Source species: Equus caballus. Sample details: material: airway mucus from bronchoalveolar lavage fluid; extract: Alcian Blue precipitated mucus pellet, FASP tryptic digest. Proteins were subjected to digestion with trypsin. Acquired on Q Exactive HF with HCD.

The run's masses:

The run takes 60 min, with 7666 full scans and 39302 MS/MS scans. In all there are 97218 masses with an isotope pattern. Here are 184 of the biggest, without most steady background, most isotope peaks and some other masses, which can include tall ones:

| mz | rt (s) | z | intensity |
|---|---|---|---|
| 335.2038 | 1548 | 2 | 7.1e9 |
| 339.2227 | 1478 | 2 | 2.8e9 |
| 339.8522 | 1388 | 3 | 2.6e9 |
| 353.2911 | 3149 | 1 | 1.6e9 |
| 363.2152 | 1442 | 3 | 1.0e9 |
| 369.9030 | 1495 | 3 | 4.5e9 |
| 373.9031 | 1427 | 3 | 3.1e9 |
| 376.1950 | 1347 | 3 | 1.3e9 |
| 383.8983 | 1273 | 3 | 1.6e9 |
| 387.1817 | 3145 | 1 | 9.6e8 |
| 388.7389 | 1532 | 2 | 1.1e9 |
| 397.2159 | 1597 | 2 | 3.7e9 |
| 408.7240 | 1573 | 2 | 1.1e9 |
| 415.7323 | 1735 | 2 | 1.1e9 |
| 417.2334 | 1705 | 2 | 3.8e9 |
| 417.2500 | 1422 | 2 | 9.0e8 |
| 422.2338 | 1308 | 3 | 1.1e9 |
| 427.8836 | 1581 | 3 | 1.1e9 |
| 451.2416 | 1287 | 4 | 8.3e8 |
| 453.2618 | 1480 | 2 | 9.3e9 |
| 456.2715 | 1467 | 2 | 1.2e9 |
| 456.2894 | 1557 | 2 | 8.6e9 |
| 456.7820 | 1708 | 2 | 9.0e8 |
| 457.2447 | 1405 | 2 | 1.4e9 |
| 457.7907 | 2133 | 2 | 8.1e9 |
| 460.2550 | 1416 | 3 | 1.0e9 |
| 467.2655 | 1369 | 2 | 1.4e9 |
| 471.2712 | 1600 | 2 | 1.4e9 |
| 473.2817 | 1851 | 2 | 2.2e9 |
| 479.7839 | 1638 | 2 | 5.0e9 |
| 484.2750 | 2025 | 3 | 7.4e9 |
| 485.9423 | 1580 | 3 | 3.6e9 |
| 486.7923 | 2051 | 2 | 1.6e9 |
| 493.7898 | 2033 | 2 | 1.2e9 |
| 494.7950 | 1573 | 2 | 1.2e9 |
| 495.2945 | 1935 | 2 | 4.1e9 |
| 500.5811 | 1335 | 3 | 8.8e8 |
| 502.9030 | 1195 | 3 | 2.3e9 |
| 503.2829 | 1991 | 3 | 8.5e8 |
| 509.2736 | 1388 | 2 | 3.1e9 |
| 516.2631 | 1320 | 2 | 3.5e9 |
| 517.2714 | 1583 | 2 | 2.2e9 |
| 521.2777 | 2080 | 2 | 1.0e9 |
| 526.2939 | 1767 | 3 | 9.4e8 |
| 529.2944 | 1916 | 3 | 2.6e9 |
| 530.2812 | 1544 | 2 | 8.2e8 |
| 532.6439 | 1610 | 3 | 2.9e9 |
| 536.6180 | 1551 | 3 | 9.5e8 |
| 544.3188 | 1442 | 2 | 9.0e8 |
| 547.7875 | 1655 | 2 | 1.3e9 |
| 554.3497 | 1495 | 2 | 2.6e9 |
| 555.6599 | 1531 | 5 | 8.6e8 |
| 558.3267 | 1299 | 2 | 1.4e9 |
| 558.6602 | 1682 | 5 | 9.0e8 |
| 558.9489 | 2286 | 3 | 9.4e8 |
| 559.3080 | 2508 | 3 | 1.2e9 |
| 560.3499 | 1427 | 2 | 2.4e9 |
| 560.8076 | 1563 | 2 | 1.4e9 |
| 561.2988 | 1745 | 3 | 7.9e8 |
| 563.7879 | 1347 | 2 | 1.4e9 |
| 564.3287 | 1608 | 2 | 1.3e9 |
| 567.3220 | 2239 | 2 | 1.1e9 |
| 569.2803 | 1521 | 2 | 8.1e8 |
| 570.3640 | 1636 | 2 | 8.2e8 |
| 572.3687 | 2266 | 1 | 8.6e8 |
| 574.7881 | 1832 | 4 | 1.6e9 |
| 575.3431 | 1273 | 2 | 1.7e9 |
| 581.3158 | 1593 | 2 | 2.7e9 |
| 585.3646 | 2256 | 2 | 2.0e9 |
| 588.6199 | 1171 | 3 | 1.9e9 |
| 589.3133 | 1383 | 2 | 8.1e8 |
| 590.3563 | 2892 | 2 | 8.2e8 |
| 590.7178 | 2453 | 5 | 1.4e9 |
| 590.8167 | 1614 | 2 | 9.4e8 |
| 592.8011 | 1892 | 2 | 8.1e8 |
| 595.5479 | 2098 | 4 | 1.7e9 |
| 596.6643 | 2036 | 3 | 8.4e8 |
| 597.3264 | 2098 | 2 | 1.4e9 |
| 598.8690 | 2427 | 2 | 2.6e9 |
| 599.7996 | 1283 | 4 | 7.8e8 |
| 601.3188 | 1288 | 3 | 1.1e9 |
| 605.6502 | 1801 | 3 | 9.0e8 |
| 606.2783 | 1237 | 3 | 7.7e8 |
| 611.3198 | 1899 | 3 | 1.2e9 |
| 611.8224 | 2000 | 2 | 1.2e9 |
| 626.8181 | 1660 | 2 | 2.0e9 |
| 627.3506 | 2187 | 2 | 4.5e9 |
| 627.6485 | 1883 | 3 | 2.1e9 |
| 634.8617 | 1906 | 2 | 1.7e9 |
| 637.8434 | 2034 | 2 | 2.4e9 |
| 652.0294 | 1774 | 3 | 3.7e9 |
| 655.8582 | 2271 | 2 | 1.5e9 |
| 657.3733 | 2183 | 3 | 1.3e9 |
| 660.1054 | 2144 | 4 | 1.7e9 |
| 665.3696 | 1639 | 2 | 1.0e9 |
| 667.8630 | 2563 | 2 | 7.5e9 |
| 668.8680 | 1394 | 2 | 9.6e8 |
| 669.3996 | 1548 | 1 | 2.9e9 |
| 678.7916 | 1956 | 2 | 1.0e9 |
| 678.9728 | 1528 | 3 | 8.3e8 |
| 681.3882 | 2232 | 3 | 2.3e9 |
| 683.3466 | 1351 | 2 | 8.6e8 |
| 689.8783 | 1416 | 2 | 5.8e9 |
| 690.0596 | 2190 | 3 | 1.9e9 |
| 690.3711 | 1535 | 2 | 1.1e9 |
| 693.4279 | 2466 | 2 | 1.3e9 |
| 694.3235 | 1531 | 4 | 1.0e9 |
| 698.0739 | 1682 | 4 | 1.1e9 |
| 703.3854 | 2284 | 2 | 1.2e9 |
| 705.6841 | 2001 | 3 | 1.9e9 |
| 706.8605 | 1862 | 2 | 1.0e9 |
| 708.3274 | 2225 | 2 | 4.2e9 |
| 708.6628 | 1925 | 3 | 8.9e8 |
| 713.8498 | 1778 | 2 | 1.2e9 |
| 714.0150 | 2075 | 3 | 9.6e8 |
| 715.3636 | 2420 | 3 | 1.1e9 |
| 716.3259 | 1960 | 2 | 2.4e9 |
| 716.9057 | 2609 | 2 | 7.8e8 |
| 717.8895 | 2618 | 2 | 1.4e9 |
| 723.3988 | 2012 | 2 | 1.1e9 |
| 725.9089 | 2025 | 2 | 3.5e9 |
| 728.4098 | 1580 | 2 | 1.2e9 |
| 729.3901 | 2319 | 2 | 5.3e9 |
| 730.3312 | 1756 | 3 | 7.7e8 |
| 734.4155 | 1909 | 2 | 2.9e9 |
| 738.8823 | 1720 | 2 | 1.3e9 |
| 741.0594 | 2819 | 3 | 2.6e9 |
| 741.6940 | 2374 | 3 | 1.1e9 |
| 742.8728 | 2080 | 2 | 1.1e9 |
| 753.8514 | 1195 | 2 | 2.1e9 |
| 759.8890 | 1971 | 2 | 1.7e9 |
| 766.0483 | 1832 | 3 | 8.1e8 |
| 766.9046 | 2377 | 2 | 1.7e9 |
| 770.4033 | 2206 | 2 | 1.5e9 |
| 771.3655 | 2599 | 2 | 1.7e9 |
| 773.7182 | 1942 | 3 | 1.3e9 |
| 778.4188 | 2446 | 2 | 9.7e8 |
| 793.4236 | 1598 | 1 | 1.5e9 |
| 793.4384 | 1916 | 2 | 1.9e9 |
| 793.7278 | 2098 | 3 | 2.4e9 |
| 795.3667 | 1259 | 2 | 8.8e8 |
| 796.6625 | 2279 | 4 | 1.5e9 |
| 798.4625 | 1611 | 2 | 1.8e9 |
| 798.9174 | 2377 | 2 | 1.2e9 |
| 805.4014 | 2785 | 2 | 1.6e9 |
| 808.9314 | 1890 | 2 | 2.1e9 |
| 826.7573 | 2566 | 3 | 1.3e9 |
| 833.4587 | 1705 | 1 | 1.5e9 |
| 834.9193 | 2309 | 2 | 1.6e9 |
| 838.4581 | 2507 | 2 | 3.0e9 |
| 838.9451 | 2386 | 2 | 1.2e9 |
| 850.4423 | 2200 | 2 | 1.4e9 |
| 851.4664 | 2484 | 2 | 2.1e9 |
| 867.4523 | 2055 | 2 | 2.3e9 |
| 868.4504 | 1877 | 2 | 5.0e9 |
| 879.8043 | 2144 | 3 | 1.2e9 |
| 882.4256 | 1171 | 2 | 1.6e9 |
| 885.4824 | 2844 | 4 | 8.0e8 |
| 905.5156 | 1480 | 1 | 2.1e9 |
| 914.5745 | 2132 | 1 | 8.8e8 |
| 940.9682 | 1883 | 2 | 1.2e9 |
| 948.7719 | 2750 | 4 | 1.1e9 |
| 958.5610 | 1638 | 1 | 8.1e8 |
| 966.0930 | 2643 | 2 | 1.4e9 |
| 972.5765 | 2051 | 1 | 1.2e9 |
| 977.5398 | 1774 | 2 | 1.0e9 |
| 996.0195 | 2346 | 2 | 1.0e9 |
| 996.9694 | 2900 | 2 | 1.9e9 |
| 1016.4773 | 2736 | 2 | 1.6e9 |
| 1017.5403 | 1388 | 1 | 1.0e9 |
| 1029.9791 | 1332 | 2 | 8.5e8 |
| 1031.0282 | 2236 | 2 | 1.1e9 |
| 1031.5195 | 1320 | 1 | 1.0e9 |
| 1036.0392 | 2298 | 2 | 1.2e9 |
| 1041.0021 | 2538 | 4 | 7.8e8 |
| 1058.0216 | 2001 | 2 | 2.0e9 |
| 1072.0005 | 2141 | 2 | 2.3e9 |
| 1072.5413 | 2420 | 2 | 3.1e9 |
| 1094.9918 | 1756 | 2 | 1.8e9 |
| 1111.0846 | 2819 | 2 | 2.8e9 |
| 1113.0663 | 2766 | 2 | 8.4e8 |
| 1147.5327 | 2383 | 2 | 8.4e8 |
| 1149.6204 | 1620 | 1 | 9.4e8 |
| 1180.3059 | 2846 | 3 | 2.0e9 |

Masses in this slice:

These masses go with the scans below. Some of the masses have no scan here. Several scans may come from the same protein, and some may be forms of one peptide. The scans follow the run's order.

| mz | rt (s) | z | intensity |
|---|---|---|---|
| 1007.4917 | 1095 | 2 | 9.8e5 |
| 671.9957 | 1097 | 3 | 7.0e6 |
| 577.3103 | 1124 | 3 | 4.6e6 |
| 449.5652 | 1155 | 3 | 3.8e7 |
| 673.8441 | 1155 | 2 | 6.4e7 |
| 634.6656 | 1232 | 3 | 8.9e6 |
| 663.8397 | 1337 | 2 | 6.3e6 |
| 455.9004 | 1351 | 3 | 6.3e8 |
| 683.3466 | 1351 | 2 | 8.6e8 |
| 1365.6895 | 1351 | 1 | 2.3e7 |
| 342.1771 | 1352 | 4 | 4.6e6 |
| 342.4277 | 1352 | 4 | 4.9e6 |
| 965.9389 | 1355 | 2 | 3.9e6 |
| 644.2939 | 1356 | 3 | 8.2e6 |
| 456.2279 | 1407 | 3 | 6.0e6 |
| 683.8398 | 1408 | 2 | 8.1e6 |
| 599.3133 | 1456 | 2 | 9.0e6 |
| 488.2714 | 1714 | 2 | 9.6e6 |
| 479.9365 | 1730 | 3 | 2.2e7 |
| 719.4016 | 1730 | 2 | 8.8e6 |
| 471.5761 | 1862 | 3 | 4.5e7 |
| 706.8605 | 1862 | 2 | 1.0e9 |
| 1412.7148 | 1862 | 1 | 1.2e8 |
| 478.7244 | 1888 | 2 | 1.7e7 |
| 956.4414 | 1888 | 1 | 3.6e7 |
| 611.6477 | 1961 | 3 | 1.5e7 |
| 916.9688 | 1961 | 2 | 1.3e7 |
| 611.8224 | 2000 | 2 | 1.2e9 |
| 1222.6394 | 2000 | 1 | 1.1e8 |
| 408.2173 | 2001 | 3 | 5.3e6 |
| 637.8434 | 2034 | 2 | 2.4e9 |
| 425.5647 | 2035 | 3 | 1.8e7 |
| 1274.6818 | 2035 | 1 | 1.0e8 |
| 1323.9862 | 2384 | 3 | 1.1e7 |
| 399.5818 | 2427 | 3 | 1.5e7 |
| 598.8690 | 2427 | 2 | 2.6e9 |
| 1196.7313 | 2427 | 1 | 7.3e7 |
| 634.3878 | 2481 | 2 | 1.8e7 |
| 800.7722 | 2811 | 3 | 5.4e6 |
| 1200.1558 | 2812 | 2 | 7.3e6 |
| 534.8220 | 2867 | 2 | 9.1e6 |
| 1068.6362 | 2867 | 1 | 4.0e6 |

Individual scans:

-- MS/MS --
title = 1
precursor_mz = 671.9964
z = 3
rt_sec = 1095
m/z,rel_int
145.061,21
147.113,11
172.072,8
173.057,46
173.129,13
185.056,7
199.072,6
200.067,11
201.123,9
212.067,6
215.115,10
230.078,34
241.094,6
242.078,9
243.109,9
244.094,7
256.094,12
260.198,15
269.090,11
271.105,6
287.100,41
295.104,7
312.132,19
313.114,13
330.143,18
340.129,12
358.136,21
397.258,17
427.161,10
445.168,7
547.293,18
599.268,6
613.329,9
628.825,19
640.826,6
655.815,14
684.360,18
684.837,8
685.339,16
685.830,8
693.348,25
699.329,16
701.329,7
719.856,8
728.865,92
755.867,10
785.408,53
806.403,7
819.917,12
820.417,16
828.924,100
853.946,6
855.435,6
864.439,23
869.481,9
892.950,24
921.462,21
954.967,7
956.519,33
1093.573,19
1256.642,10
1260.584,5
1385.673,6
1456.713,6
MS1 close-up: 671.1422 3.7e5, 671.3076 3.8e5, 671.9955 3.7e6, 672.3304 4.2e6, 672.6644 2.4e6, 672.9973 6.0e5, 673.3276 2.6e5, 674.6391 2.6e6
Best hit: DGGGASLAEYHSK[Carbamidomethyl]ASEHLK
Estimated probability: 0.75
Lower-ranked matches: something else (confidence 0.25)
Peak labels: y1 (147.113), y2 (260.198), y3 (397.258), y5 (613.329), y7 (869.481), y8 (956.519), y9 (1093.573), y9^2+ (547.293), y10 (1256.642), y10^2+ (628.825), y11 (1385.673), y11^2+ (693.348), y12 (1456.713), y12^2+ (728.865), y13^2+ (785.408), y14^2+ (828.924), y15^2+ (864.439), y16^2+ (892.950), y17^2+ (921.462), b2 (173.057), b3 (230.078), b4 (287.100), b5 (358.136), b6 (445.168), b14^2+ (701.329), y11-NH3^2+ (684.837), y12-H2O^2+ (719.856), y14-H2O^2+ (819.917), y14-NH3^2+ (820.417), y15-H2O^2+ (855.435), b3-H2O (212.067), b4-H2O (269.090), b5-H2O (340.129), b6-H2O (427.161), a2 (145.061), a5 (330.143), int. GGG (172.072), int. SL-CO (173.129), int. SL (201.123), int. GGGA (243.109)

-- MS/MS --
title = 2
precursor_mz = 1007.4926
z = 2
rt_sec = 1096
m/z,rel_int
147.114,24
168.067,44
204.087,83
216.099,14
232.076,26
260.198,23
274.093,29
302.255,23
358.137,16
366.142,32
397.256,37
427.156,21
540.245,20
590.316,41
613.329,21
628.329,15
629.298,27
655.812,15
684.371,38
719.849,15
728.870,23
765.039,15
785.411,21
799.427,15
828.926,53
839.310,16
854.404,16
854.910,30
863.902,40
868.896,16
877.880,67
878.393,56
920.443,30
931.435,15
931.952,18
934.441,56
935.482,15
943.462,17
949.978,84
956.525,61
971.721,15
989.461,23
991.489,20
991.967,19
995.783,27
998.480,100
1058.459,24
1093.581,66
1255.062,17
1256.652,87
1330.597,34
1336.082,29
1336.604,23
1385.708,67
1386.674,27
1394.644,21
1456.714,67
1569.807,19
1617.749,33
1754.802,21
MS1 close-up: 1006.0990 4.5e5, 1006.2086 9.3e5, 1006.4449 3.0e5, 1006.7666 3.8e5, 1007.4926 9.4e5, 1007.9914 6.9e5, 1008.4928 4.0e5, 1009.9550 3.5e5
Best hit: DGGGASLAEYHSK[Carbamidomethyl]ASEHLK
Estimated probability: 0.75
Lower-ranked matches: something else (confidence 0.25)
Peak labels: y1 (147.114), y2 (260.198), y3 (397.256), y5 (613.329), y6 (684.371), y8 (956.525), y9 (1093.581), y10 (1256.652), y11 (1385.708), y12 (1456.714), y12^2+ (728.870), y13 (1569.807), y13^2+ (785.411), y14^2+ (828.926), y18^2+ (949.978), b5 (358.137), b8 (629.298), b11 (1058.459), b13 (1330.597), b16 (1617.749), b17 (1754.802), b17^2+ (877.880), b18^2+ (934.441), y12-H2O^2+ (719.849), b6-H2O (427.156), b7-H2O (540.245), b17-H2O^2+ (868.896), parent-H2O^2+ (998.480), int. GAS (216.099)

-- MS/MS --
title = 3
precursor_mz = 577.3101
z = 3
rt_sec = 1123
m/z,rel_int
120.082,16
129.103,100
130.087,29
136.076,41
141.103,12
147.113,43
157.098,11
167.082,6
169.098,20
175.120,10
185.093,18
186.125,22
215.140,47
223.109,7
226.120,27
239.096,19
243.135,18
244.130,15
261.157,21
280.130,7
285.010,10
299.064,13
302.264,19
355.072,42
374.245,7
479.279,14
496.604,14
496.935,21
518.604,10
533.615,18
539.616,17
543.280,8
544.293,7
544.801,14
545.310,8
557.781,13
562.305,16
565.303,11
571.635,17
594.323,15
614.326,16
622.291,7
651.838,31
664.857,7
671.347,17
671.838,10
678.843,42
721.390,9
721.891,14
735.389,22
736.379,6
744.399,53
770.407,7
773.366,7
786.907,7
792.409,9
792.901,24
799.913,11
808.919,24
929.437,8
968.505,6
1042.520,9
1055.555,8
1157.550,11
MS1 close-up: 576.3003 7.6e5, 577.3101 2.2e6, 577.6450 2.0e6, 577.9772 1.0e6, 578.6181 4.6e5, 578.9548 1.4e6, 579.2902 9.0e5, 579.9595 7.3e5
Best hit: LEK[Carbamidomethyl]DTEGLRQELNK
Estimated probability: 0.75
Lower-ranked matches: something else (confidence 0.25)
Peak labels: y1 (147.113), y2 (261.157), y3 (374.245), y8^2+ (479.279), y10^2+ (594.323), y11^2+ (651.838), y12^2+ (744.399), y12^3+ (496.604), y13^2+ (808.919), y13^3+ (539.616), b2 (243.135), b4 (543.280), b6 (773.366), b10^2+ (614.326), b11^2+ (678.843), b12^2+ (735.389), b13^2+ (792.409), y1-H2O (129.103), y1-NH3 (130.087), y2-NH3 (244.130), y13-H2O^2+ (799.913), a2 (215.140), parent-NH3^3+ (571.635), y12^3+ M+1 (496.935)

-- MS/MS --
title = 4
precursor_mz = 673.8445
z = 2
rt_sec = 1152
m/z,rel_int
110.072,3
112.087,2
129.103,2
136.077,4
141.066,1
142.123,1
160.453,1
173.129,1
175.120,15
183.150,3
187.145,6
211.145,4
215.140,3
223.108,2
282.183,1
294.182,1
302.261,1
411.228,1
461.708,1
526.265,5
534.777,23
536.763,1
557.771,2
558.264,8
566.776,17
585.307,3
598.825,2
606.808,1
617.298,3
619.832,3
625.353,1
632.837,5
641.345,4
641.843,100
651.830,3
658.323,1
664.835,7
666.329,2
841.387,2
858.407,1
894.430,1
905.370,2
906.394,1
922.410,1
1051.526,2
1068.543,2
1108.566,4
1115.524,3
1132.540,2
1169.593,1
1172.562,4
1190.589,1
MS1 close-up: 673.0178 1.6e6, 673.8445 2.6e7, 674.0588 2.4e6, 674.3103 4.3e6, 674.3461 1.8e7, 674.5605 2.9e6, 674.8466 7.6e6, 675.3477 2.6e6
Best hit: LTPLAEEM[Oxidation]RDR
Estimated probability: 0.99
Peak labels: y1 (175.120), y7 (922.410), y7^2+ (461.708), y9 (1132.540), y9^2+ (566.776), y10^2+ (617.298), b2 (215.140), b6 (625.353), b10 (1172.562), y7-CH4SO (858.407), y7-NH3 (905.370), y9-CH4SO (1068.543), y9-NH3 (1115.524), y9-CH4SO^2+ (534.777), y9-H2O^2+ (557.771), y9-NH3^2+ (558.264), y10-CH4SO (1169.593), b3-H2O (294.182), b10-CH4SO (1108.566), a2 (187.145), parent-CH4SO^2+ (641.843), parent-H2O^2+ (664.835), int. PLA (282.183), int. PLAE (411.228), imm R-NH3 (112.087)

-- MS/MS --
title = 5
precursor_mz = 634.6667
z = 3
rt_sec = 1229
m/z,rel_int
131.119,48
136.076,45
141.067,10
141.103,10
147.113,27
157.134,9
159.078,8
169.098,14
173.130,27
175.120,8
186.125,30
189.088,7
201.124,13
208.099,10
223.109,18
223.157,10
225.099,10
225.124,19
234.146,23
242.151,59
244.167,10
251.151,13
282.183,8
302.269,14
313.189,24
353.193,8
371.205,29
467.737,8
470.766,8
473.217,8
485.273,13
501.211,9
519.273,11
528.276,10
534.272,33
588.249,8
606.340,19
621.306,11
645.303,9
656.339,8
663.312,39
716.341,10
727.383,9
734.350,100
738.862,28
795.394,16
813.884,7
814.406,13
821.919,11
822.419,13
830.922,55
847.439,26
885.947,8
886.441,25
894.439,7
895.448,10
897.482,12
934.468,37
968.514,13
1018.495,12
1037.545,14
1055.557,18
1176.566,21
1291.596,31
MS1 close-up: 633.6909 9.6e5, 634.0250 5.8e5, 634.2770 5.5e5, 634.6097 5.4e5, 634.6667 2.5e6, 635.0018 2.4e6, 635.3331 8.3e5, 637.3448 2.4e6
Best hit: LQALK[Carbamidomethyl]DGGGASLAEYHSK
Estimated probability: 0.75
Lower-ranked matches: something else (confidence 0.25)
Peak labels: y1 (147.113), y2 (234.146), y3 (371.205), y4 (534.272), y5 (663.312), y6 (734.350), y7 (847.439), y8 (934.468), y8^2+ (467.737), y12 (1176.566), y13 (1291.596), y14^2+ (738.862), y15^2+ (795.394), y16^2+ (830.922), b2 (242.151), b3 (313.189), b9 (897.482), b10 (968.514), b11 (1055.557), b11^2+ (528.276), y3-H2O (353.193), y5-H2O (645.303), y6-H2O (716.341), y16-H2O^2+ (821.919), y17-H2O^2+ (885.947), y17-NH3^2+ (886.441), b2-NH3 (225.124), b11-H2O (1037.545), b11-H2O^2+ (519.273), int. AS-H2O (141.067), int. AS (159.078), int. SL-CO (173.130), int. SL (201.124), int. HS (225.099), int. ALK[Carbamidomethyl]D (485.273), int. AEYH (501.211), imm Y (136.076), y16-H2O^2+ M+1 (822.419)

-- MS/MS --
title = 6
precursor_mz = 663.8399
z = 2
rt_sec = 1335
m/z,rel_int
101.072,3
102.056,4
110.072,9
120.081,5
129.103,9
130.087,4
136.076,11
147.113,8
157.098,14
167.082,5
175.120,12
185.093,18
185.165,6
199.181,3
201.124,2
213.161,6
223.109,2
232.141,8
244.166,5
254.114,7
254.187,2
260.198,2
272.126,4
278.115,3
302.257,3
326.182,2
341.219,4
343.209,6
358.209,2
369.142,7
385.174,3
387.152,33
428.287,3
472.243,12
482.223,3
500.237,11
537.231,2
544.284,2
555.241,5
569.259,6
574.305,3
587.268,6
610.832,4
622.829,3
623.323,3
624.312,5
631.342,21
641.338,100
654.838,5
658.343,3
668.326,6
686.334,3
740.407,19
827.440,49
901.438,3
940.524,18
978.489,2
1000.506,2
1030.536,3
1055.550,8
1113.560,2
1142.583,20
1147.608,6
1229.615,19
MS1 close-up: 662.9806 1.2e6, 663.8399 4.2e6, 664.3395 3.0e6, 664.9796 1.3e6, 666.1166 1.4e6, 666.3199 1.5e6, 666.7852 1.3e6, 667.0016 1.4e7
Best hit: PSSDLSVPSNPAR
Estimated probability: 0.99
Peak labels: y1 (175.120), y3 (343.209), y5 (544.284), y6 (641.338), y7 (740.407), y8 (827.440), y9 (940.524), y10 (1055.550), y11 (1142.583), y12 (1229.615), b2 (185.093), b3 (272.126), b4 (387.152), b5 (500.237), b6 (587.268), b7 (686.334), y3-NH3 (326.182), y6-H2O (623.323), y6-NH3 (624.312), b2-H2O (167.082), b3-H2O (254.114), b4-H2O (369.142), b5-H2O (482.223), b6-H2O (569.259), b7-H2O (668.326), a2 (157.098), a5 (472.243), a7 (658.343), parent-H2O^2+ (654.838), int. LS (201.124)

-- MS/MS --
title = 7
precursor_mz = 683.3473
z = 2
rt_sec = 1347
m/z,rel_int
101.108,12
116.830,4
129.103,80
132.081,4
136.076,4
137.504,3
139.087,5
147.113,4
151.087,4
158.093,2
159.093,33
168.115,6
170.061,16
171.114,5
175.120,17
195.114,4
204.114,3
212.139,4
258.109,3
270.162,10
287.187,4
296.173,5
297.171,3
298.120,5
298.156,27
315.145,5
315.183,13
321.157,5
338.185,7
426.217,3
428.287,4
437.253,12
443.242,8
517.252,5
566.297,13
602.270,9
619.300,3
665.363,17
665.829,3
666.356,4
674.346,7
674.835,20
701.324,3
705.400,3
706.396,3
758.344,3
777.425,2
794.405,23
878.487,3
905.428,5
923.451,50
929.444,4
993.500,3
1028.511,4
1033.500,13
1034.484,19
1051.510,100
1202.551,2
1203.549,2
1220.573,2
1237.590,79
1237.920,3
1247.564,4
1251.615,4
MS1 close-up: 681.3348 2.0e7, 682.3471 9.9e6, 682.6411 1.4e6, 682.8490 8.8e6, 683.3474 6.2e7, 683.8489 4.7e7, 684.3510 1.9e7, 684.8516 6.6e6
Best hit: KWQEEVEVYR
Estimated probability: 0.99
Peak labels: y1 (175.120), y2 (338.185), y3 (437.253), y4 (566.297), y5 (665.363), y6 (794.405), y7 (923.451), y8 (1051.510), y9 (1237.590), y9^2+ (619.300), b2 (315.183), b3 (443.242), b5 (701.324), b7 (929.444), b8 (1028.511), y1-NH3 (158.093), y2-NH3 (321.157), y8-H2O (1033.500), y8-NH3 (1034.484), y8-H2O^2+ (517.252), y9-NH3 (1220.573), b2-H2O (297.171), b2-NH3 (298.156), b3-NH3 (426.217), a1 (101.108), a2 (287.187), parent-H2O^2+ (674.346), parent-NH3^2+ (674.835), int. QE (258.109), int. WQ (315.145), imm Y (136.076), imm W (159.093)

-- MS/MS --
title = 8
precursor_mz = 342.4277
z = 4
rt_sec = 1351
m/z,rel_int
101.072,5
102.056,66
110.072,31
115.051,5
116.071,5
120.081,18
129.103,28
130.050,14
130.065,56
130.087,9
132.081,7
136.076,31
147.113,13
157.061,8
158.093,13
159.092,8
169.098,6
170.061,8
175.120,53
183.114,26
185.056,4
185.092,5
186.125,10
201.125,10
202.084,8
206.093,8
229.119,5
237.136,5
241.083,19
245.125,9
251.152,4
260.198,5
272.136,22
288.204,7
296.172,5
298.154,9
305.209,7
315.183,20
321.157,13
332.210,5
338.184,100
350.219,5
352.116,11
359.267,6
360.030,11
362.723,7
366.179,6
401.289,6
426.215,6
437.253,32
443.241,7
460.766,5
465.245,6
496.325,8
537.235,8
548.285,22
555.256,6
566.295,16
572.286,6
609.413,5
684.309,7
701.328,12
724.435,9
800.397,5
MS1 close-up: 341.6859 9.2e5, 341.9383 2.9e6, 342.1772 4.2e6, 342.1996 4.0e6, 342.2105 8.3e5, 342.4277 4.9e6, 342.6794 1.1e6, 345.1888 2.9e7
Best hit: KWQEEVEVYR via the M+1 peak
Estimated probability: 0.99
Peak labels: y1 (175.120), y2 (338.184), y3 (437.253), y4 (566.295), b2 (315.183), b2^2+ (158.093), b3 (443.241), b4 (572.286), b5 (701.328), b6 (800.397), y2-NH3 (321.157), y4-H2O (548.285), b2-NH3 (298.154), b3-NH3 (426.215), b4-NH3 (555.256), int. EV-CO (201.125), int. EV (229.119), imm Q (101.072), imm E (102.056), imm Y (136.076), imm W (159.092)

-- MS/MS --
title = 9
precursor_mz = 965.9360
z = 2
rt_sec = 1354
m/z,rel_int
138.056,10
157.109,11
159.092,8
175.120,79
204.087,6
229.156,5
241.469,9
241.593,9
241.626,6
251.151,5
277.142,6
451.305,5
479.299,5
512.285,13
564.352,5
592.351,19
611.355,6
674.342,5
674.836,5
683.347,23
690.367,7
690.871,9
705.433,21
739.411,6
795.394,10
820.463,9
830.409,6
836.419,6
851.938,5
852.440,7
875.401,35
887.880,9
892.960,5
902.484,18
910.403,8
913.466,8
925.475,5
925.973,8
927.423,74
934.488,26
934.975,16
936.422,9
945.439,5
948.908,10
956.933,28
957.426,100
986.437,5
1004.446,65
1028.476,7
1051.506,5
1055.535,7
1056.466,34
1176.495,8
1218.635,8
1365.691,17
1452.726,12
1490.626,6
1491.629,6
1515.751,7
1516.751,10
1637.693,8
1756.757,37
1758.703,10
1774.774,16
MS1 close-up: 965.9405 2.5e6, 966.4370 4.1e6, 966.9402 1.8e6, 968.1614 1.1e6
Best hit: RHFWQGDEPQSSWDR
Estimated probability: 0.99
Peak labels: y1 (175.120), y7 (875.401), y8 (1004.446), y10 (1176.495), y12 (1490.626), y13 (1637.693), y14 (1774.774), y14^2+ (887.880), b7 (927.423), b8 (1056.466), b14 (1756.757), y1-H2O (157.109), y8-H2O (986.437), b2-NH3 (277.142), b7-NH3 (910.403), a8 (1028.476), parent-H2O^2+ (956.933), parent-NH3^2+ (957.426), imm W (159.092), y12 M+1 (1491.629)

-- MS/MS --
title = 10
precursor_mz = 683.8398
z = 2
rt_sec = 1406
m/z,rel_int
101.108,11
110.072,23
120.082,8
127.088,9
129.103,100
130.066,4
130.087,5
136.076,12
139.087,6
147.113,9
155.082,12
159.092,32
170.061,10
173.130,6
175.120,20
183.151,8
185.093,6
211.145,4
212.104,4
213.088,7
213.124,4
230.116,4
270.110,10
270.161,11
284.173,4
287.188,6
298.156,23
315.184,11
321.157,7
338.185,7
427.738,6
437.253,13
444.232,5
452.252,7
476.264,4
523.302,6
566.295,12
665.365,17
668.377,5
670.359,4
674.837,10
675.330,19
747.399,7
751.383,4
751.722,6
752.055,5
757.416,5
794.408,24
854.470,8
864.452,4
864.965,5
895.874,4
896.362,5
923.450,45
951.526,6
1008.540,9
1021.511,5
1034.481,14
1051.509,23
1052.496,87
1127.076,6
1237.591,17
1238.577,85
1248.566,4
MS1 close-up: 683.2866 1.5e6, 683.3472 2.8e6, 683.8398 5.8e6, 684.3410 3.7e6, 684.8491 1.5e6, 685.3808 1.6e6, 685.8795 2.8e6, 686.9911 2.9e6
Against scan 7, the neutral mass is about 0.98 Da heavier. The peaks in common include that scan's b2, y1, y2, y3, y4, y5, y6 and y7. Shifted by that mass: that scan's y8 to 1052.496, y9 to 1238.577.
Best hit: KWQ[Deamidated]EEVEVYR
Estimated probability: 0.95
Peak labels: y1 (175.120), y2 (338.185), y3 (437.253), y4 (566.295), y5 (665.365), y6 (794.408), y7 (923.450), y8 (1052.496), y9 (1238.577), b2 (315.184), y2-NH3 (321.157), y8-H2O (1034.481), b2-NH3 (298.156), a1 (101.108), a2 (287.188), parent-H2O^2+ (674.837), parent-NH3^2+ (675.330), imm Y (136.076), imm W (159.092)

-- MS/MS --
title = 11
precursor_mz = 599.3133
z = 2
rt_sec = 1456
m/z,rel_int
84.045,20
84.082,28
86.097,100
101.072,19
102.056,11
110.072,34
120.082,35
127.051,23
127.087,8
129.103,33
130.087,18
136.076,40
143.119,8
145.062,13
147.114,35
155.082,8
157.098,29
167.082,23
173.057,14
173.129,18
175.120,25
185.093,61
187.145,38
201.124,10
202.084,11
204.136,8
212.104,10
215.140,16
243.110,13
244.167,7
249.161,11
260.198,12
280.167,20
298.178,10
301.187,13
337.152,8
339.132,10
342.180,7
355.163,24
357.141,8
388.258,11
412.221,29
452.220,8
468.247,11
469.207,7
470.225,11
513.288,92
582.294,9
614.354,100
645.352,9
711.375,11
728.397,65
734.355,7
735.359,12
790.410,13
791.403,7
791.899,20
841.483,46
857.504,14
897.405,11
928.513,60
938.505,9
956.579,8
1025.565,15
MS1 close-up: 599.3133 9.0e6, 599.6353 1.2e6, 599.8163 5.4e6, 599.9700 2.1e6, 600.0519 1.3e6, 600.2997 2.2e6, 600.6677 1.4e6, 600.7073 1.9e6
Best hit: GDPSLNPEQLK
Estimated probability: 0.99
Peak labels: y1 (147.114), y2 (260.198), y3 (388.258), y5 (614.354), y6 (728.397), y7 (841.483), y8 (928.513), y9 (1025.565), y9^2+ (513.288), b2 (173.057), b4 (357.141), b5 (470.225), y1-H2O (129.103), y1-NH3 (130.087), y6-NH3 (711.375), b4-H2O (339.132), b5-H2O (452.220), a2 (145.062), int. PS-CO (157.098), int. PS-H2O (167.082), int. SL-CO (173.129), int. PS (185.093), int. SL (201.124), int. NP (212.104), int. PSL-H2O (280.167), int. PSL (298.178), int. PEQ-H2O (337.152), int. PEQ (355.163), int. PSLN (412.221), int. PEQL (468.247), int. NPEQ (469.207), imm E-H2O (84.045), imm K-NH3 (84.082), imm L/I (86.097), imm Q (101.072), imm E (102.056)

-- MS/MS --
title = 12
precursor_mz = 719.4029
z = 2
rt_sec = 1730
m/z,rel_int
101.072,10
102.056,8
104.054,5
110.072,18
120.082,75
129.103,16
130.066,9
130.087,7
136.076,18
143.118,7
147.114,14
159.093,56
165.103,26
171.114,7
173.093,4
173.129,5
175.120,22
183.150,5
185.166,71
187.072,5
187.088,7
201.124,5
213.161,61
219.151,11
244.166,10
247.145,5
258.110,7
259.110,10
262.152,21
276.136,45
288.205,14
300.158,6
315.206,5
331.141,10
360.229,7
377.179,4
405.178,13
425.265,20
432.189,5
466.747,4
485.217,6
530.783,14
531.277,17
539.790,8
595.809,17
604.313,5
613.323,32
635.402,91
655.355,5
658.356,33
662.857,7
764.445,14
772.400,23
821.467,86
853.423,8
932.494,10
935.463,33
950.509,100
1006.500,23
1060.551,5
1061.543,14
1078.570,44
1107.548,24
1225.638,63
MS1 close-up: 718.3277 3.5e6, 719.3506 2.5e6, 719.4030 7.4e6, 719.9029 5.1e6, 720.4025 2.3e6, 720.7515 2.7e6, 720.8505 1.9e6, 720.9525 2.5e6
Best hit: LVFQEGEPIHLR
Estimated probability: 0.99
Peak labels: y1 (175.120), y2 (288.205), y3 (425.265), y5 (635.402), y6 (764.445), y7 (821.467), y8 (950.509), y9 (1078.570), y9^2+ (539.790), y10 (1225.638), y10^2+ (613.323), y11^2+ (662.857), b2 (213.161), b3 (360.229), y8-H2O (932.494), y9-H2O (1060.551), y9-NH3 (1061.543), y9-H2O^2+ (530.783), y9-NH3^2+ (531.277), y10-H2O^2+ (604.313), a2 (185.166), int. EG (187.072), int. VF-CO (219.151), int. VF (247.145), int. QE (258.110), int. FQ (276.136), int. FQE (405.178), imm Q (101.072), imm E (102.056), imm H (110.072), imm F (120.082)

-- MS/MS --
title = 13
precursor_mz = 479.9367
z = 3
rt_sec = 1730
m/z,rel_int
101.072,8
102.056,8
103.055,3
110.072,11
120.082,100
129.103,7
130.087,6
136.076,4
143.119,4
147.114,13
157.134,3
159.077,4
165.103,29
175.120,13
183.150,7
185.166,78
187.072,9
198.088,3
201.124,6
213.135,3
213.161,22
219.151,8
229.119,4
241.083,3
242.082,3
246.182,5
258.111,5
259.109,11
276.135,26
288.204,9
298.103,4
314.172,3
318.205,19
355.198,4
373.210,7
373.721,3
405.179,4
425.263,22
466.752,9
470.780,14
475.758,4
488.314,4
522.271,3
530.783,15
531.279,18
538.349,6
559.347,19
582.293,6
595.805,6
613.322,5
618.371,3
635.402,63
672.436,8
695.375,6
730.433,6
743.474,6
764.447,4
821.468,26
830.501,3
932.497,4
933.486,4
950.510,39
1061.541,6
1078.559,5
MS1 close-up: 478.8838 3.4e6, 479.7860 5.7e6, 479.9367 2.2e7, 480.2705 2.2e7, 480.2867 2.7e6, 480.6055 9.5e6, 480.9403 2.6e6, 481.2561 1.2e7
Same neutral mass as scan 12, at another charge and at about the same time. The peaks in common include scan 12's y2, y3, y5, y6, y7, y8, y9 and y10^2+.
Best hit: LVFQEGEPIHLR
Estimated probability: 0.99
Peak labels: y1 (175.120), y2 (288.204), y3 (425.263), y3^2+ (213.135), y4 (538.349), y5 (635.402), y5^2+ (318.205), y6 (764.447), y7 (821.468), y8 (950.510), y8^2+ (475.758), y9 (1078.559), y10^2+ (613.322), b2 (213.161), y5-NH3 (618.371), y6-H2O^2+ (373.721), y8-H2O (932.497), y8-NH3 (933.486), y8-H2O^2+ (466.752), y9-NH3 (1061.541), y9-H2O^2+ (530.783), y9-NH3^2+ (531.279), a2 (185.166), int. EG-CO (159.077), int. EG (187.072), int. QE (258.111), int. FQ (276.135), int. FQE (405.179), imm Q (101.072), imm E (102.056), imm H (110.072), imm F (120.082)

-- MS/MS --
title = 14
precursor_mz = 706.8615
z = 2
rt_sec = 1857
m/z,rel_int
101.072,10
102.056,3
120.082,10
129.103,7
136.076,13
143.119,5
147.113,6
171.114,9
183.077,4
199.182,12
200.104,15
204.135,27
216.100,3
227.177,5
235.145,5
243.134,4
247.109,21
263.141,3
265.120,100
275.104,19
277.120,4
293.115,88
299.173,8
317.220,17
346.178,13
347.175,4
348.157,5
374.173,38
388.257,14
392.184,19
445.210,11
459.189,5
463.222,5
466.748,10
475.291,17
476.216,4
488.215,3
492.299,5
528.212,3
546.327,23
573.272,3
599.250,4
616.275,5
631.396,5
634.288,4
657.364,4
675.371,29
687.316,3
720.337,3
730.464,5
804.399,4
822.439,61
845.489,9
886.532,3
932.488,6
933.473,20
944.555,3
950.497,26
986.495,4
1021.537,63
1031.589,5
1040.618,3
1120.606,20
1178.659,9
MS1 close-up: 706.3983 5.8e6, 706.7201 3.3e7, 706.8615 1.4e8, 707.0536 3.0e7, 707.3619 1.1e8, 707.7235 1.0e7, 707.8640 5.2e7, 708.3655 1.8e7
Best hit: EYVAQFEASALGK
Estimated probability: 0.99
Peak labels: y1 (147.113), y2 (204.135), y3 (317.220), y4 (388.257), y5 (475.291), y6 (546.327), y7 (675.371), y8 (822.439), y9 (950.497), y10 (1021.537), y11 (1120.606), b2 (293.115), b3 (392.184), b4 (463.222), y1-H2O (129.103), y7-H2O (657.364), y9-H2O (932.488), y9-NH3 (933.473), y9-H2O^2+ (466.748), b2-H2O (275.104), b3-H2O (374.173), b4-H2O (445.210), b5-H2O (573.272), b6-H2O (720.337), a1 (102.056), a2 (265.120), int. VA-CO (143.119), int. VA (171.114), int. AQ (200.104), int. YV-CO (235.145), int. YV (263.141), int. FE (277.120), int. VAQ (299.173), int. AQF (347.175), int. FEA (348.157), int. AQFE (476.216), imm Q (101.072), imm F (120.082), imm Y (136.076)
Probably co-isolated: ILSQNNNGVFSVDVTNLRK (3+), giving b2 (227.177), y5 (631.396), y6 (730.464), y7 (845.489), y8 (944.555), y9 (1031.589), y10 (1178.659)

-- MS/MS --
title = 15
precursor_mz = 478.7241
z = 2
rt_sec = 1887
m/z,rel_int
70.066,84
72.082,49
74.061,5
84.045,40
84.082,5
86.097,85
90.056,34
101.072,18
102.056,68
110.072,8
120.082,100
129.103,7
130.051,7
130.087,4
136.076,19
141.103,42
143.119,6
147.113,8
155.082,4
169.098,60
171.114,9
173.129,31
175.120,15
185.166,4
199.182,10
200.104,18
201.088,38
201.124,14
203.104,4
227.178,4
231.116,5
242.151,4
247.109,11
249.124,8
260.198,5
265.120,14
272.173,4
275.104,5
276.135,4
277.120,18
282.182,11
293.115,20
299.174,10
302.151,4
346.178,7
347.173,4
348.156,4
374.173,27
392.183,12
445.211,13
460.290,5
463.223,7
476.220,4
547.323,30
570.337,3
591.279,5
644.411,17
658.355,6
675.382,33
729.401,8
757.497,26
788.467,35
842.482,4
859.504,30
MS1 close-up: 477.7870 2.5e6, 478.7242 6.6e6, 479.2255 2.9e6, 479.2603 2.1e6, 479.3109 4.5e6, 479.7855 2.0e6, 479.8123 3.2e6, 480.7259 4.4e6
Compared with scan 14, this peptide measures about 456.27 Da lighter. The peaks in common include scan 14's b2, b3 and b4. Moved by the same mass: scan 14's y6 to 90.056 (y1 here).
Best hit: EYVAQFEA
Estimated probability: 0.95
Peak labels: y1 (90.056), b2 (293.115), b3 (392.183), b4 (463.223), b5 (591.279), y2-H2O (201.088), y3-H2O (348.156), y4-H2O (476.220), b2-H2O (275.104), b3-H2O (374.173), b4-H2O (445.211), a1 (102.056), a2 (265.120), int. VAQ (299.174), int. AQF (347.173), imm V (72.082), imm E-H2O (84.045), imm Q (101.072), imm F (120.082), imm Y (136.076)

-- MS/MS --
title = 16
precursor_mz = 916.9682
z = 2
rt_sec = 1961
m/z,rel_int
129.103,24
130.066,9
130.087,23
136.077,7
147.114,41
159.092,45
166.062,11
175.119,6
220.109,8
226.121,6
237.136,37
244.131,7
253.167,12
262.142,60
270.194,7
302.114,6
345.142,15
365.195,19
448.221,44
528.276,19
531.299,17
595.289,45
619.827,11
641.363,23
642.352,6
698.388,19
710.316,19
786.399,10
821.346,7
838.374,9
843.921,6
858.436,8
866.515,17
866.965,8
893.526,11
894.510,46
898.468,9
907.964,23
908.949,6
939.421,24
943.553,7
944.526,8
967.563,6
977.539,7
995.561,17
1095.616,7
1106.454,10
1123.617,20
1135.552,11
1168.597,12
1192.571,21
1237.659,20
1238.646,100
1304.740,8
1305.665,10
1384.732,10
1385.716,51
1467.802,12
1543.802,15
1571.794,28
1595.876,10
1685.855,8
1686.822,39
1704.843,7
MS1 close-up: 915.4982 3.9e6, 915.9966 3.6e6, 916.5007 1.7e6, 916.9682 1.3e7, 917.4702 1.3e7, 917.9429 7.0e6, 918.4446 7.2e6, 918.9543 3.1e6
Best hit: LREQ[Deamidated]LGPVTQDFWDK
Estimated probability: 0.98
Peak labels: y1 (147.114), y2 (262.142), y3 (448.221), y4 (595.289), y5 (710.316), y6 (838.374), y7 (939.421), y9 (1135.552), y10 (1192.571), y11 (1305.665), b2 (270.194), b4 (528.276), b5 (641.363), b6 (698.388), b8 (894.510), b9 (995.561), b10 (1123.617), b11 (1238.646), b11^2+ (619.827), b12 (1385.716), b13 (1571.794), b13^2+ (786.399), b14 (1686.822), b14^2+ (843.921), y1-H2O (129.103), y1-NH3 (130.087), y2-H2O (244.131), y6-NH3 (821.346), b2-NH3 (253.167), b9-H2O (977.539), a8 (866.515), a9 (967.563), a10 (1095.616), a13 (1543.802), parent-H2O^2+ (907.964), int. WD (302.114), int. TQD (345.142), imm W (159.092)

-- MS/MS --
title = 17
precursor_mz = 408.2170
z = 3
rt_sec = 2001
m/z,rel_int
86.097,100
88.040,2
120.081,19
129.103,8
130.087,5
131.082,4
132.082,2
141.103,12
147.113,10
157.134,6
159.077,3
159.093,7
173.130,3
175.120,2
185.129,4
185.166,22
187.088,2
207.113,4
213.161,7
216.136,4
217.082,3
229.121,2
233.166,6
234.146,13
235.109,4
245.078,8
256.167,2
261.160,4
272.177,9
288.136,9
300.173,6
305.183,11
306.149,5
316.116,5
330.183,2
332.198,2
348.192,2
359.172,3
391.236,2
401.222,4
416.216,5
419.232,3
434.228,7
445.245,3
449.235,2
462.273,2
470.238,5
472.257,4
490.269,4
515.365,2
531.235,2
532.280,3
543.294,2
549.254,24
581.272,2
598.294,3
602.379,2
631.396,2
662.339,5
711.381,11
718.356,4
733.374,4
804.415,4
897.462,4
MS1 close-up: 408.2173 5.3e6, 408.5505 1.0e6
Best hit: ASFLAAIDEASK
Estimated probability: 0.99
Peak labels: y1 (147.113), y2 (234.146), y3 (305.183), y4 (434.228), y5 (549.254), y6 (662.339), y7 (733.374), y8 (804.415), b2 (159.077), b3 (306.149), b4 (419.232), b5 (490.269), y1-H2O (129.103), y1-NH3 (130.087), y2-H2O (216.136), y4-H2O (416.216), b3-H2O (288.136), b4-H2O (401.222), b5-H2O (472.257), b6-H2O (543.294), a2 (131.082), a4 (391.236), a5 (462.273), int. LA-CO (157.134), int. LA (185.129), int. SF-CO (207.113), int. DE-CO (217.082), int. ID (229.121), int. FL-CO (233.166), int. SF (235.109), int. DE (245.078), int. LAA (256.167), int. FL (261.160), int. DEA (316.116), int. SFL-H2O (330.183), int. FLA (332.198), int. SFL (348.192), imm L/I (86.097), imm D (88.040), imm F (120.081)

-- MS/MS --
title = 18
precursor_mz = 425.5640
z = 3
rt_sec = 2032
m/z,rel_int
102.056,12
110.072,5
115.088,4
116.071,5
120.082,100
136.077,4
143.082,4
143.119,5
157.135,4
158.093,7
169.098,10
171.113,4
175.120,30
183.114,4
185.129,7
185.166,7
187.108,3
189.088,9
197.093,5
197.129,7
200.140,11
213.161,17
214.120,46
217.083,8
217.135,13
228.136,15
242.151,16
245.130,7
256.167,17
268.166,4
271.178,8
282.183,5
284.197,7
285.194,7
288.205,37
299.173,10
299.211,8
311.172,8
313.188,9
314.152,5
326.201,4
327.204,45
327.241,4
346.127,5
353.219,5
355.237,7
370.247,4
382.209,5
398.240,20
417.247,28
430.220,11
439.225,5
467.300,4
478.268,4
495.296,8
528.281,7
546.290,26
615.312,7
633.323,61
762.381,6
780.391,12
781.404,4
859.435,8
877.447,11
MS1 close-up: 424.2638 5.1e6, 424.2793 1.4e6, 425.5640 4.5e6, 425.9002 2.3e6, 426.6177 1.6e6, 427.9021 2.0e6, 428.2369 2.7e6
Best hit: VNLAPFSEELR
Estimated probability: 0.99
Peak labels: y1 (175.120), y2 (288.205), y3 (417.247), y4 (546.290), y5 (633.323), y6 (780.391), y7 (877.447), y7^2+ (439.225), b2 (214.120), b3 (327.204), b4 (398.240), b5 (495.296), y1-NH3 (158.093), y2-NH3 (271.178), y4-H2O (528.281), y5-H2O (615.312), y6-H2O (762.381), y7-H2O (859.435), y7-H2O^2+ (430.220), b2-NH3 (197.093), b5-NH3 (478.268), a3 (299.211), a4 (370.247), a5 (467.300), int. LA-CO (157.135), int. AP (169.098), int. LA (185.129), int. SE-CO (189.088), int. NL-CO (200.140), int. SE (217.083), int. PF-CO (217.135), int. NL (228.136), int. PF (245.130), int. LAP (282.183), int. NLA (299.173), int. SEE (346.127), imm E (102.056), imm F (120.082)

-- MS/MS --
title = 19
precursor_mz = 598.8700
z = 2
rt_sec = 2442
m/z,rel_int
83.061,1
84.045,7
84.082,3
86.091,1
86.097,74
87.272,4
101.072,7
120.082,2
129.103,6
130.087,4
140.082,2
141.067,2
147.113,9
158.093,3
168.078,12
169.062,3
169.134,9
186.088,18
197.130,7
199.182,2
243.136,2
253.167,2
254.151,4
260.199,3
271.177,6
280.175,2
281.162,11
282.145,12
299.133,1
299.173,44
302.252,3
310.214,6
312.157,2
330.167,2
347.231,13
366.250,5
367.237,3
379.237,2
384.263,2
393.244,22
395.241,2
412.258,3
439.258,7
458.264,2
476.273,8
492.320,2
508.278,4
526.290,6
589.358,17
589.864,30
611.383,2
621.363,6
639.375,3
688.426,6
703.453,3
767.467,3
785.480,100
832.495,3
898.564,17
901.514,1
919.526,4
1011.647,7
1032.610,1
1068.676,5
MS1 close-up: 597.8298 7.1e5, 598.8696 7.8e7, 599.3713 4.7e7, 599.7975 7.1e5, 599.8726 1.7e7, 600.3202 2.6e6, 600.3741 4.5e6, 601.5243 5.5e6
Best hit: QGLLPVLESLK
Estimated probability: 0.99
Peak labels: y1 (147.113), y2 (260.199), y3 (347.231), y4 (476.273), y5 (589.358), y6 (688.426), y7 (785.480), y7^2+ (393.244), y8 (898.564), y9 (1011.647), y10 (1068.676), b2 (186.088), b3 (299.173), b4 (412.258), y1-H2O (129.103), y1-NH3 (130.087), y4-H2O (458.264), y7-H2O (767.467), b2-H2O (168.078), b2-NH3 (169.062), b3-H2O (281.162), b3-NH3 (282.145), b7-H2O (703.453), b8-H2O (832.495), b9-H2O (919.526), b10-H2O (1032.610), a1 (101.072), a2 (158.093), a3 (271.177), a4 (384.263), parent-H2O^2+ (589.864), int. PV-CO (169.134), int. PV (197.130), int. LE (243.136), int. LPV (310.214), int. LES-H2O (312.157), int. LES (330.167), int. PVLE (439.258), int. PVLES (526.290), int. PVLESL (639.375), imm E-H2O (84.045), imm K-NH3 (84.082), imm L/I (86.097)

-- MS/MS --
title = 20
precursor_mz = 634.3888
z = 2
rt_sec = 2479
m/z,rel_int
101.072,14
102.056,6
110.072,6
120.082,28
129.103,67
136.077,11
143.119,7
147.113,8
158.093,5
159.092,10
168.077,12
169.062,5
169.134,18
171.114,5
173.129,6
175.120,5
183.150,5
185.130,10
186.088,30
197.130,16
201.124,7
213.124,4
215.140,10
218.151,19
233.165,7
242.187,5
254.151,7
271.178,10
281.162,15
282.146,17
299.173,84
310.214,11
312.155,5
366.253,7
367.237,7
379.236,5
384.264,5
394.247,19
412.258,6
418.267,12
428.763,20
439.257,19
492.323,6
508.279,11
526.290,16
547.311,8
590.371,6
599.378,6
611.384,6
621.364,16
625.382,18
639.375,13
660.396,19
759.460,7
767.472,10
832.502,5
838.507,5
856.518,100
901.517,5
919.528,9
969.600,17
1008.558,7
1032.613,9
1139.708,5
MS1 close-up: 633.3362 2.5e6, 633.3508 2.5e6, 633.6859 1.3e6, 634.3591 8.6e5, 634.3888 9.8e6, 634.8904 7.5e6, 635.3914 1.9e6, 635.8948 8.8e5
Relative to scan 19, this peptide measures about 71.04 Da heavier. Recurring here: that scan's b2, b3 and b4. Shifted by that mass: that scan's y1 to 218.151 (y2 here), y3 to 418.267 (y4 here), y4 to 547.311 (y5 here), y5 to 660.396 (y6 here), y6 to 759.460 (y7 here).
Best hit: QGLLPVLESLKA
Estimated probability: 0.99
Peak labels: y2 (218.151), y4 (418.267), y5 (547.311), y6 (660.396), y7 (759.460), y8 (856.518), y8^2+ (428.763), y9 (969.600), y11 (1139.708), b2 (186.088), b3 (299.173), b4 (412.258), y2-NH3 (201.124), y8-H2O (838.507), b2-H2O (168.077), b2-NH3 (169.062), b3-H2O (281.162), b3-NH3 (282.146), b4-H2O (394.247), b6-H2O (590.371), b8-H2O (832.502), b9-H2O (919.528), b10-H2O (1032.613), a1 (101.072), a2 (158.093), a3 (271.178), a4 (384.264), parent-H2O^2+ (625.382), int. GL-CO (143.119), int. PV-CO (169.134), int. GL (171.114), int. PV (197.130), int. LK (242.187), int. LPV (310.214), int. PVLE (439.257), int. PVLES (526.290), int. PVLESL (639.375), imm E (102.056)

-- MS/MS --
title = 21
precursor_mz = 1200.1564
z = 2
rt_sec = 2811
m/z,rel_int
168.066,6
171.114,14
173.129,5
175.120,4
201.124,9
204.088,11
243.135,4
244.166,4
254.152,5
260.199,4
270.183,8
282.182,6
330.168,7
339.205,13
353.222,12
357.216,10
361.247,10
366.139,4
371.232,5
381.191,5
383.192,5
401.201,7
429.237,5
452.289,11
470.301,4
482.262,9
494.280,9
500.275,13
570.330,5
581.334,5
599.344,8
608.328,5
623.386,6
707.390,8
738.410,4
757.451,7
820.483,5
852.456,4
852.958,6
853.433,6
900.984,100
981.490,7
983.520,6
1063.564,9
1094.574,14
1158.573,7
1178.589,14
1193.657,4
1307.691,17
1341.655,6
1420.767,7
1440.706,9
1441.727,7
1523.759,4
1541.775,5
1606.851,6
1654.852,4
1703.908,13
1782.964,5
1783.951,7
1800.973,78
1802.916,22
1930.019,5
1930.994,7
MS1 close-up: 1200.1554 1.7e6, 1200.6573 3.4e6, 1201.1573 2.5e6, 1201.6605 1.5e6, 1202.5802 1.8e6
Best hit: AVVSLEPPWINVLQDDYVTLK
Estimated probability: 0.99
Peak labels: y2 (260.199), y3 (361.247), y5 (623.386), y6 (738.410), y7 (853.433), y8 (981.490), y9 (1094.574), y10 (1193.657), y11 (1307.691), y12 (1420.767), y13 (1606.851), y14 (1703.908), y14^2+ (852.456), y15 (1800.973), y15^2+ (900.984), y16 (1930.019), b2 (171.114), b3 (270.183), b4 (357.216), b5 (470.301), b6 (599.344), y15-H2O (1782.964), y15-NH3 (1783.951), b4-H2O (339.205), b5-H2O (452.289), b6-H2O (581.334), int. SL-CO (173.129), int. SL (201.124), int. LE (243.135), int. SLE (330.168), int. VSLE (429.237), int. PPWI (494.280), int. PPWINV (707.390), y14^2+ M+1 (852.958)

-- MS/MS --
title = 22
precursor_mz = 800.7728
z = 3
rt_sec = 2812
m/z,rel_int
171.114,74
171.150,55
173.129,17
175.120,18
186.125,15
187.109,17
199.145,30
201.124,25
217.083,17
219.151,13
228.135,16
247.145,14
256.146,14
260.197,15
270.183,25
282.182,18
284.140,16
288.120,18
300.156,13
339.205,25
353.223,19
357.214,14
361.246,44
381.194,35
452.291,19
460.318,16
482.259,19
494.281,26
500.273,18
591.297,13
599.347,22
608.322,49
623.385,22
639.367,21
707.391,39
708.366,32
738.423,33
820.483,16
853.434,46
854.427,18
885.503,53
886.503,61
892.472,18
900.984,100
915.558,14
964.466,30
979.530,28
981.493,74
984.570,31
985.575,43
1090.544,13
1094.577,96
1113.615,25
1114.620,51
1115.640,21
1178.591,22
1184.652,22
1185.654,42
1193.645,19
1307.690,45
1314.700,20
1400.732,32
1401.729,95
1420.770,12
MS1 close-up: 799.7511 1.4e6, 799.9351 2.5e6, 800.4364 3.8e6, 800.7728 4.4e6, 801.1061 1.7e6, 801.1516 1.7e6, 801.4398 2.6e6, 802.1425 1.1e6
Best hit: AVVSLEPPWINVLQDDYVTLK via the M+1 peak
Estimated probability: 0.99
Peak labels: y2 (260.197), y3 (361.246), y4 (460.318), y5 (623.385), y7 (853.434), y8 (981.493), y9 (1094.577), y10 (1193.645), y11 (1307.690), y12 (1420.770), y15^2+ (900.984), b2 (171.114), b3 (270.183), b4 (357.214), b6 (599.347), b9 (979.530), y8-NH3 (964.466), y15-NH3^2+ (892.472), b4-H2O (339.205), b5-H2O (452.291), int. PPW (381.194), int. PPWI (494.281), int. PPWIN (608.322), int. PPWINV (707.391)

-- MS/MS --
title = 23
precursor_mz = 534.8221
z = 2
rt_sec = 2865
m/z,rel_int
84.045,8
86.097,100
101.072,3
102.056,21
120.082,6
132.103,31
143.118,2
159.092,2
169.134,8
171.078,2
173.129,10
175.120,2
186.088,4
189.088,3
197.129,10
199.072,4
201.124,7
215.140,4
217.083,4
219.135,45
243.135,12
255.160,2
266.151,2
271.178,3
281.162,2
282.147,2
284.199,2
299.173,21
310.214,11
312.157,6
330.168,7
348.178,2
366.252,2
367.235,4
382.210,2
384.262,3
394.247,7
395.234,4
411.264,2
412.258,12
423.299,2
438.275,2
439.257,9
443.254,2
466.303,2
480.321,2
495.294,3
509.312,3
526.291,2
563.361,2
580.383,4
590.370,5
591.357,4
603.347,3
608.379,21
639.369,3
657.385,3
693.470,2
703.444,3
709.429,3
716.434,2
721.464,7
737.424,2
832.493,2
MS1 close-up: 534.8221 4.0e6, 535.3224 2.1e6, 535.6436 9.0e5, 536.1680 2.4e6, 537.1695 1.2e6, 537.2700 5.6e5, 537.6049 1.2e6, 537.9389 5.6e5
Compared with scan 19, the neutral mass is about 128.10 Da lighter. Shared peaks include scan 19's b2, b3 and b4. Shifted by that mass: that scan's y2 to 132.103 (y1 here), y3 to 219.135 (y2 here), y4 to 348.178 (y3 here), y7 to 657.385 (y6 here).
Best hit: QGLLPVLESL
Estimated probability: 0.99
Peak labels: y1 (132.103), y2 (219.135), y3 (348.178), y6 (657.385), b2 (186.088), b3 (299.173), b4 (412.258), b5 (509.312), b6 (608.379), b7 (721.464), y2-H2O (201.124), y3-H2O (330.168), y4-H2O (443.254), y6-H2O (639.369), b3-H2O (281.162), b3-NH3 (282.147), b4-H2O (394.247), b4-NH3 (395.234), b6-H2O (590.370), b6-NH3 (591.357), b8-H2O (832.493), a1 (101.072), a3 (271.178), a4 (384.262), a6 (580.383), a7 (693.470), int. PV-CO (169.134), int. ES-CO (189.088), int. PV (197.129), int. ES-H2O (199.072), int. LE-CO (215.140), int. ES (217.083), int. LE (243.135), int. GLL (284.199), int. LPV (310.214), int. LLPV (423.299), int. PVLE (439.257), int. PVLES (526.291), imm E-H2O (84.045), imm L/I (86.097), imm E (102.056)

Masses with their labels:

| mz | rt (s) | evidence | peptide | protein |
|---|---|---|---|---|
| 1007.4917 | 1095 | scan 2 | DGGGASLAEYHSK[Carbamidomethyl]ASEHLK (uncertain) | APOA1, if the peptide is right |
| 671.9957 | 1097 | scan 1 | DGGGASLAEYHSK[Carbamidomethyl]ASEHLK (uncertain) | APOA1, if the peptide is right |
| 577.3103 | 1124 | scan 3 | LEK[Carbamidomethyl]DTEGLRQELNK (uncertain) | APOA1, if the peptide is right |
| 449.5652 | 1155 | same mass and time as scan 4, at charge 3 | LTPLAEEM[Oxidation]RDR | APOA1 |
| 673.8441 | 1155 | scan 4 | LTPLAEEM[Oxidation]RDR | APOA1 |
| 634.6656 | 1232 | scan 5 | LQALK[Carbamidomethyl]DGGGASLAEYHSK (uncertain) | APOA1, if the peptide is right |
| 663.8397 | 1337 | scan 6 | PSSDLSVPSNPAR | PACSIN2 |
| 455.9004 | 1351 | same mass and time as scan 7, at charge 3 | KWQEEVEVYR | APOA1 |
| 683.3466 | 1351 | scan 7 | KWQEEVEVYR | APOA1 |
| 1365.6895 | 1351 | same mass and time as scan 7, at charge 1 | KWQEEVEVYR | APOA1 |
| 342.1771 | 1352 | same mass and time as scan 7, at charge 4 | KWQEEVEVYR | APOA1 |
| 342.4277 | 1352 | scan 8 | KWQEEVEVYR via the M+1 peak | APOA1 |
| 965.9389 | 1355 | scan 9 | RHFWQGDEPQSSWDR | APOA1 |
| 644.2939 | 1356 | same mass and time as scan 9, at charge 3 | RHFWQGDEPQSSWDR | APOA1 |
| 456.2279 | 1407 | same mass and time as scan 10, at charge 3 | KWQ[Deamidated]EEVEVYR | APOA1 |
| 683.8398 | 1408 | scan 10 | KWQ[Deamidated]EEVEVYR | APOA1 |
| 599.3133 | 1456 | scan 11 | GDPSLNPEQLK | PACSIN2 |
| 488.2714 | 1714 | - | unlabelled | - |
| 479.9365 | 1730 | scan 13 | LVFQEGEPIHLR | Ig-like domain-containing protein (F6ZJN9) |
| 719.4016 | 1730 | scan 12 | LVFQEGEPIHLR | Ig-like domain-containing protein (F6ZJN9) |
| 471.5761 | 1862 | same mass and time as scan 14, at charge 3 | EYVAQFEASALGK | APOA1 |
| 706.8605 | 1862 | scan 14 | EYVAQFEASALGK | APOA1 |
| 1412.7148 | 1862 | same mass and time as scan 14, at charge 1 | EYVAQFEASALGK | APOA1 |
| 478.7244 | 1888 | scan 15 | EYVAQFEA | APOA1 |
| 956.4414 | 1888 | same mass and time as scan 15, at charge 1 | EYVAQFEA | APOA1 |
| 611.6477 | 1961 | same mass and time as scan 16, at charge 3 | LREQ[Deamidated]LGPVTQDFWDK | APOA1 |
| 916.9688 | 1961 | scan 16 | LREQ[Deamidated]LGPVTQDFWDK | APOA1 |
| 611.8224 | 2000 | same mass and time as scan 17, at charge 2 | ASFLAAIDEASK | APOA1 |
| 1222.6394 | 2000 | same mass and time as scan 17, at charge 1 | ASFLAAIDEASK | APOA1 |
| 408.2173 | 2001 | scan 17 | ASFLAAIDEASK | APOA1 |
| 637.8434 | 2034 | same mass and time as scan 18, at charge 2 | VNLAPFSEELR | APOA1 |
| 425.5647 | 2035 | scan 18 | VNLAPFSEELR | APOA1 |
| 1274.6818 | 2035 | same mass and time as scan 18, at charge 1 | VNLAPFSEELR | APOA1 |
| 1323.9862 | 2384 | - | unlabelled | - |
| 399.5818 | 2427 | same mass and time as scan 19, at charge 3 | QGLLPVLESLK | APOA1 |
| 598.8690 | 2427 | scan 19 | QGLLPVLESLK | APOA1 |
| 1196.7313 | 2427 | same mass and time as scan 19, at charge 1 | QGLLPVLESLK | APOA1 |
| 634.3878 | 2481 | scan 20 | QGLLPVLESLKA | APOA1 |
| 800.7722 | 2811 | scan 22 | AVVSLEPPWINVLQDDYVTLK via the M+1 peak | Ig-like domain-containing protein (F6ZJN9) |
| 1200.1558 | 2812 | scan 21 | AVVSLEPPWINVLQDDYVTLK | Ig-like domain-containing protein (F6ZJN9) |
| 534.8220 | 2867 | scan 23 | QGLLPVLESL | APOA1 |
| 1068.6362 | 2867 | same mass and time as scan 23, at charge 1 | QGLLPVLESL | APOA1 |

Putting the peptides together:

- Scans 4, 7, 8, 9, 10, 14, 15, 16, 17, 18, 19, 20 and 23: 11 peptides of Apolipoprotein A-I (APOA1, A0A9L0RR06). These scans cover residues 19-33, 51-63, 83-97, 130-139, 149-159, 169-179 and 224-246 of its 251 residues. Scans 1, 2, 3 and 5 may belong here too.
- Scans 6 and 11: 2 peptides of Protein kinase C and casein kinase substrate in neurons 2 (PACSIN2, A0A9L0T362). These scans cover residues 226-236 and 389-401 of its 534 residues.
- Scans 12, 13, 21 and 22: 2 peptides of Ig-like domain-containing protein (LOC100065733, F6ZJN9). These scans cover residues 99-119 and 189-200 of its 323 residues.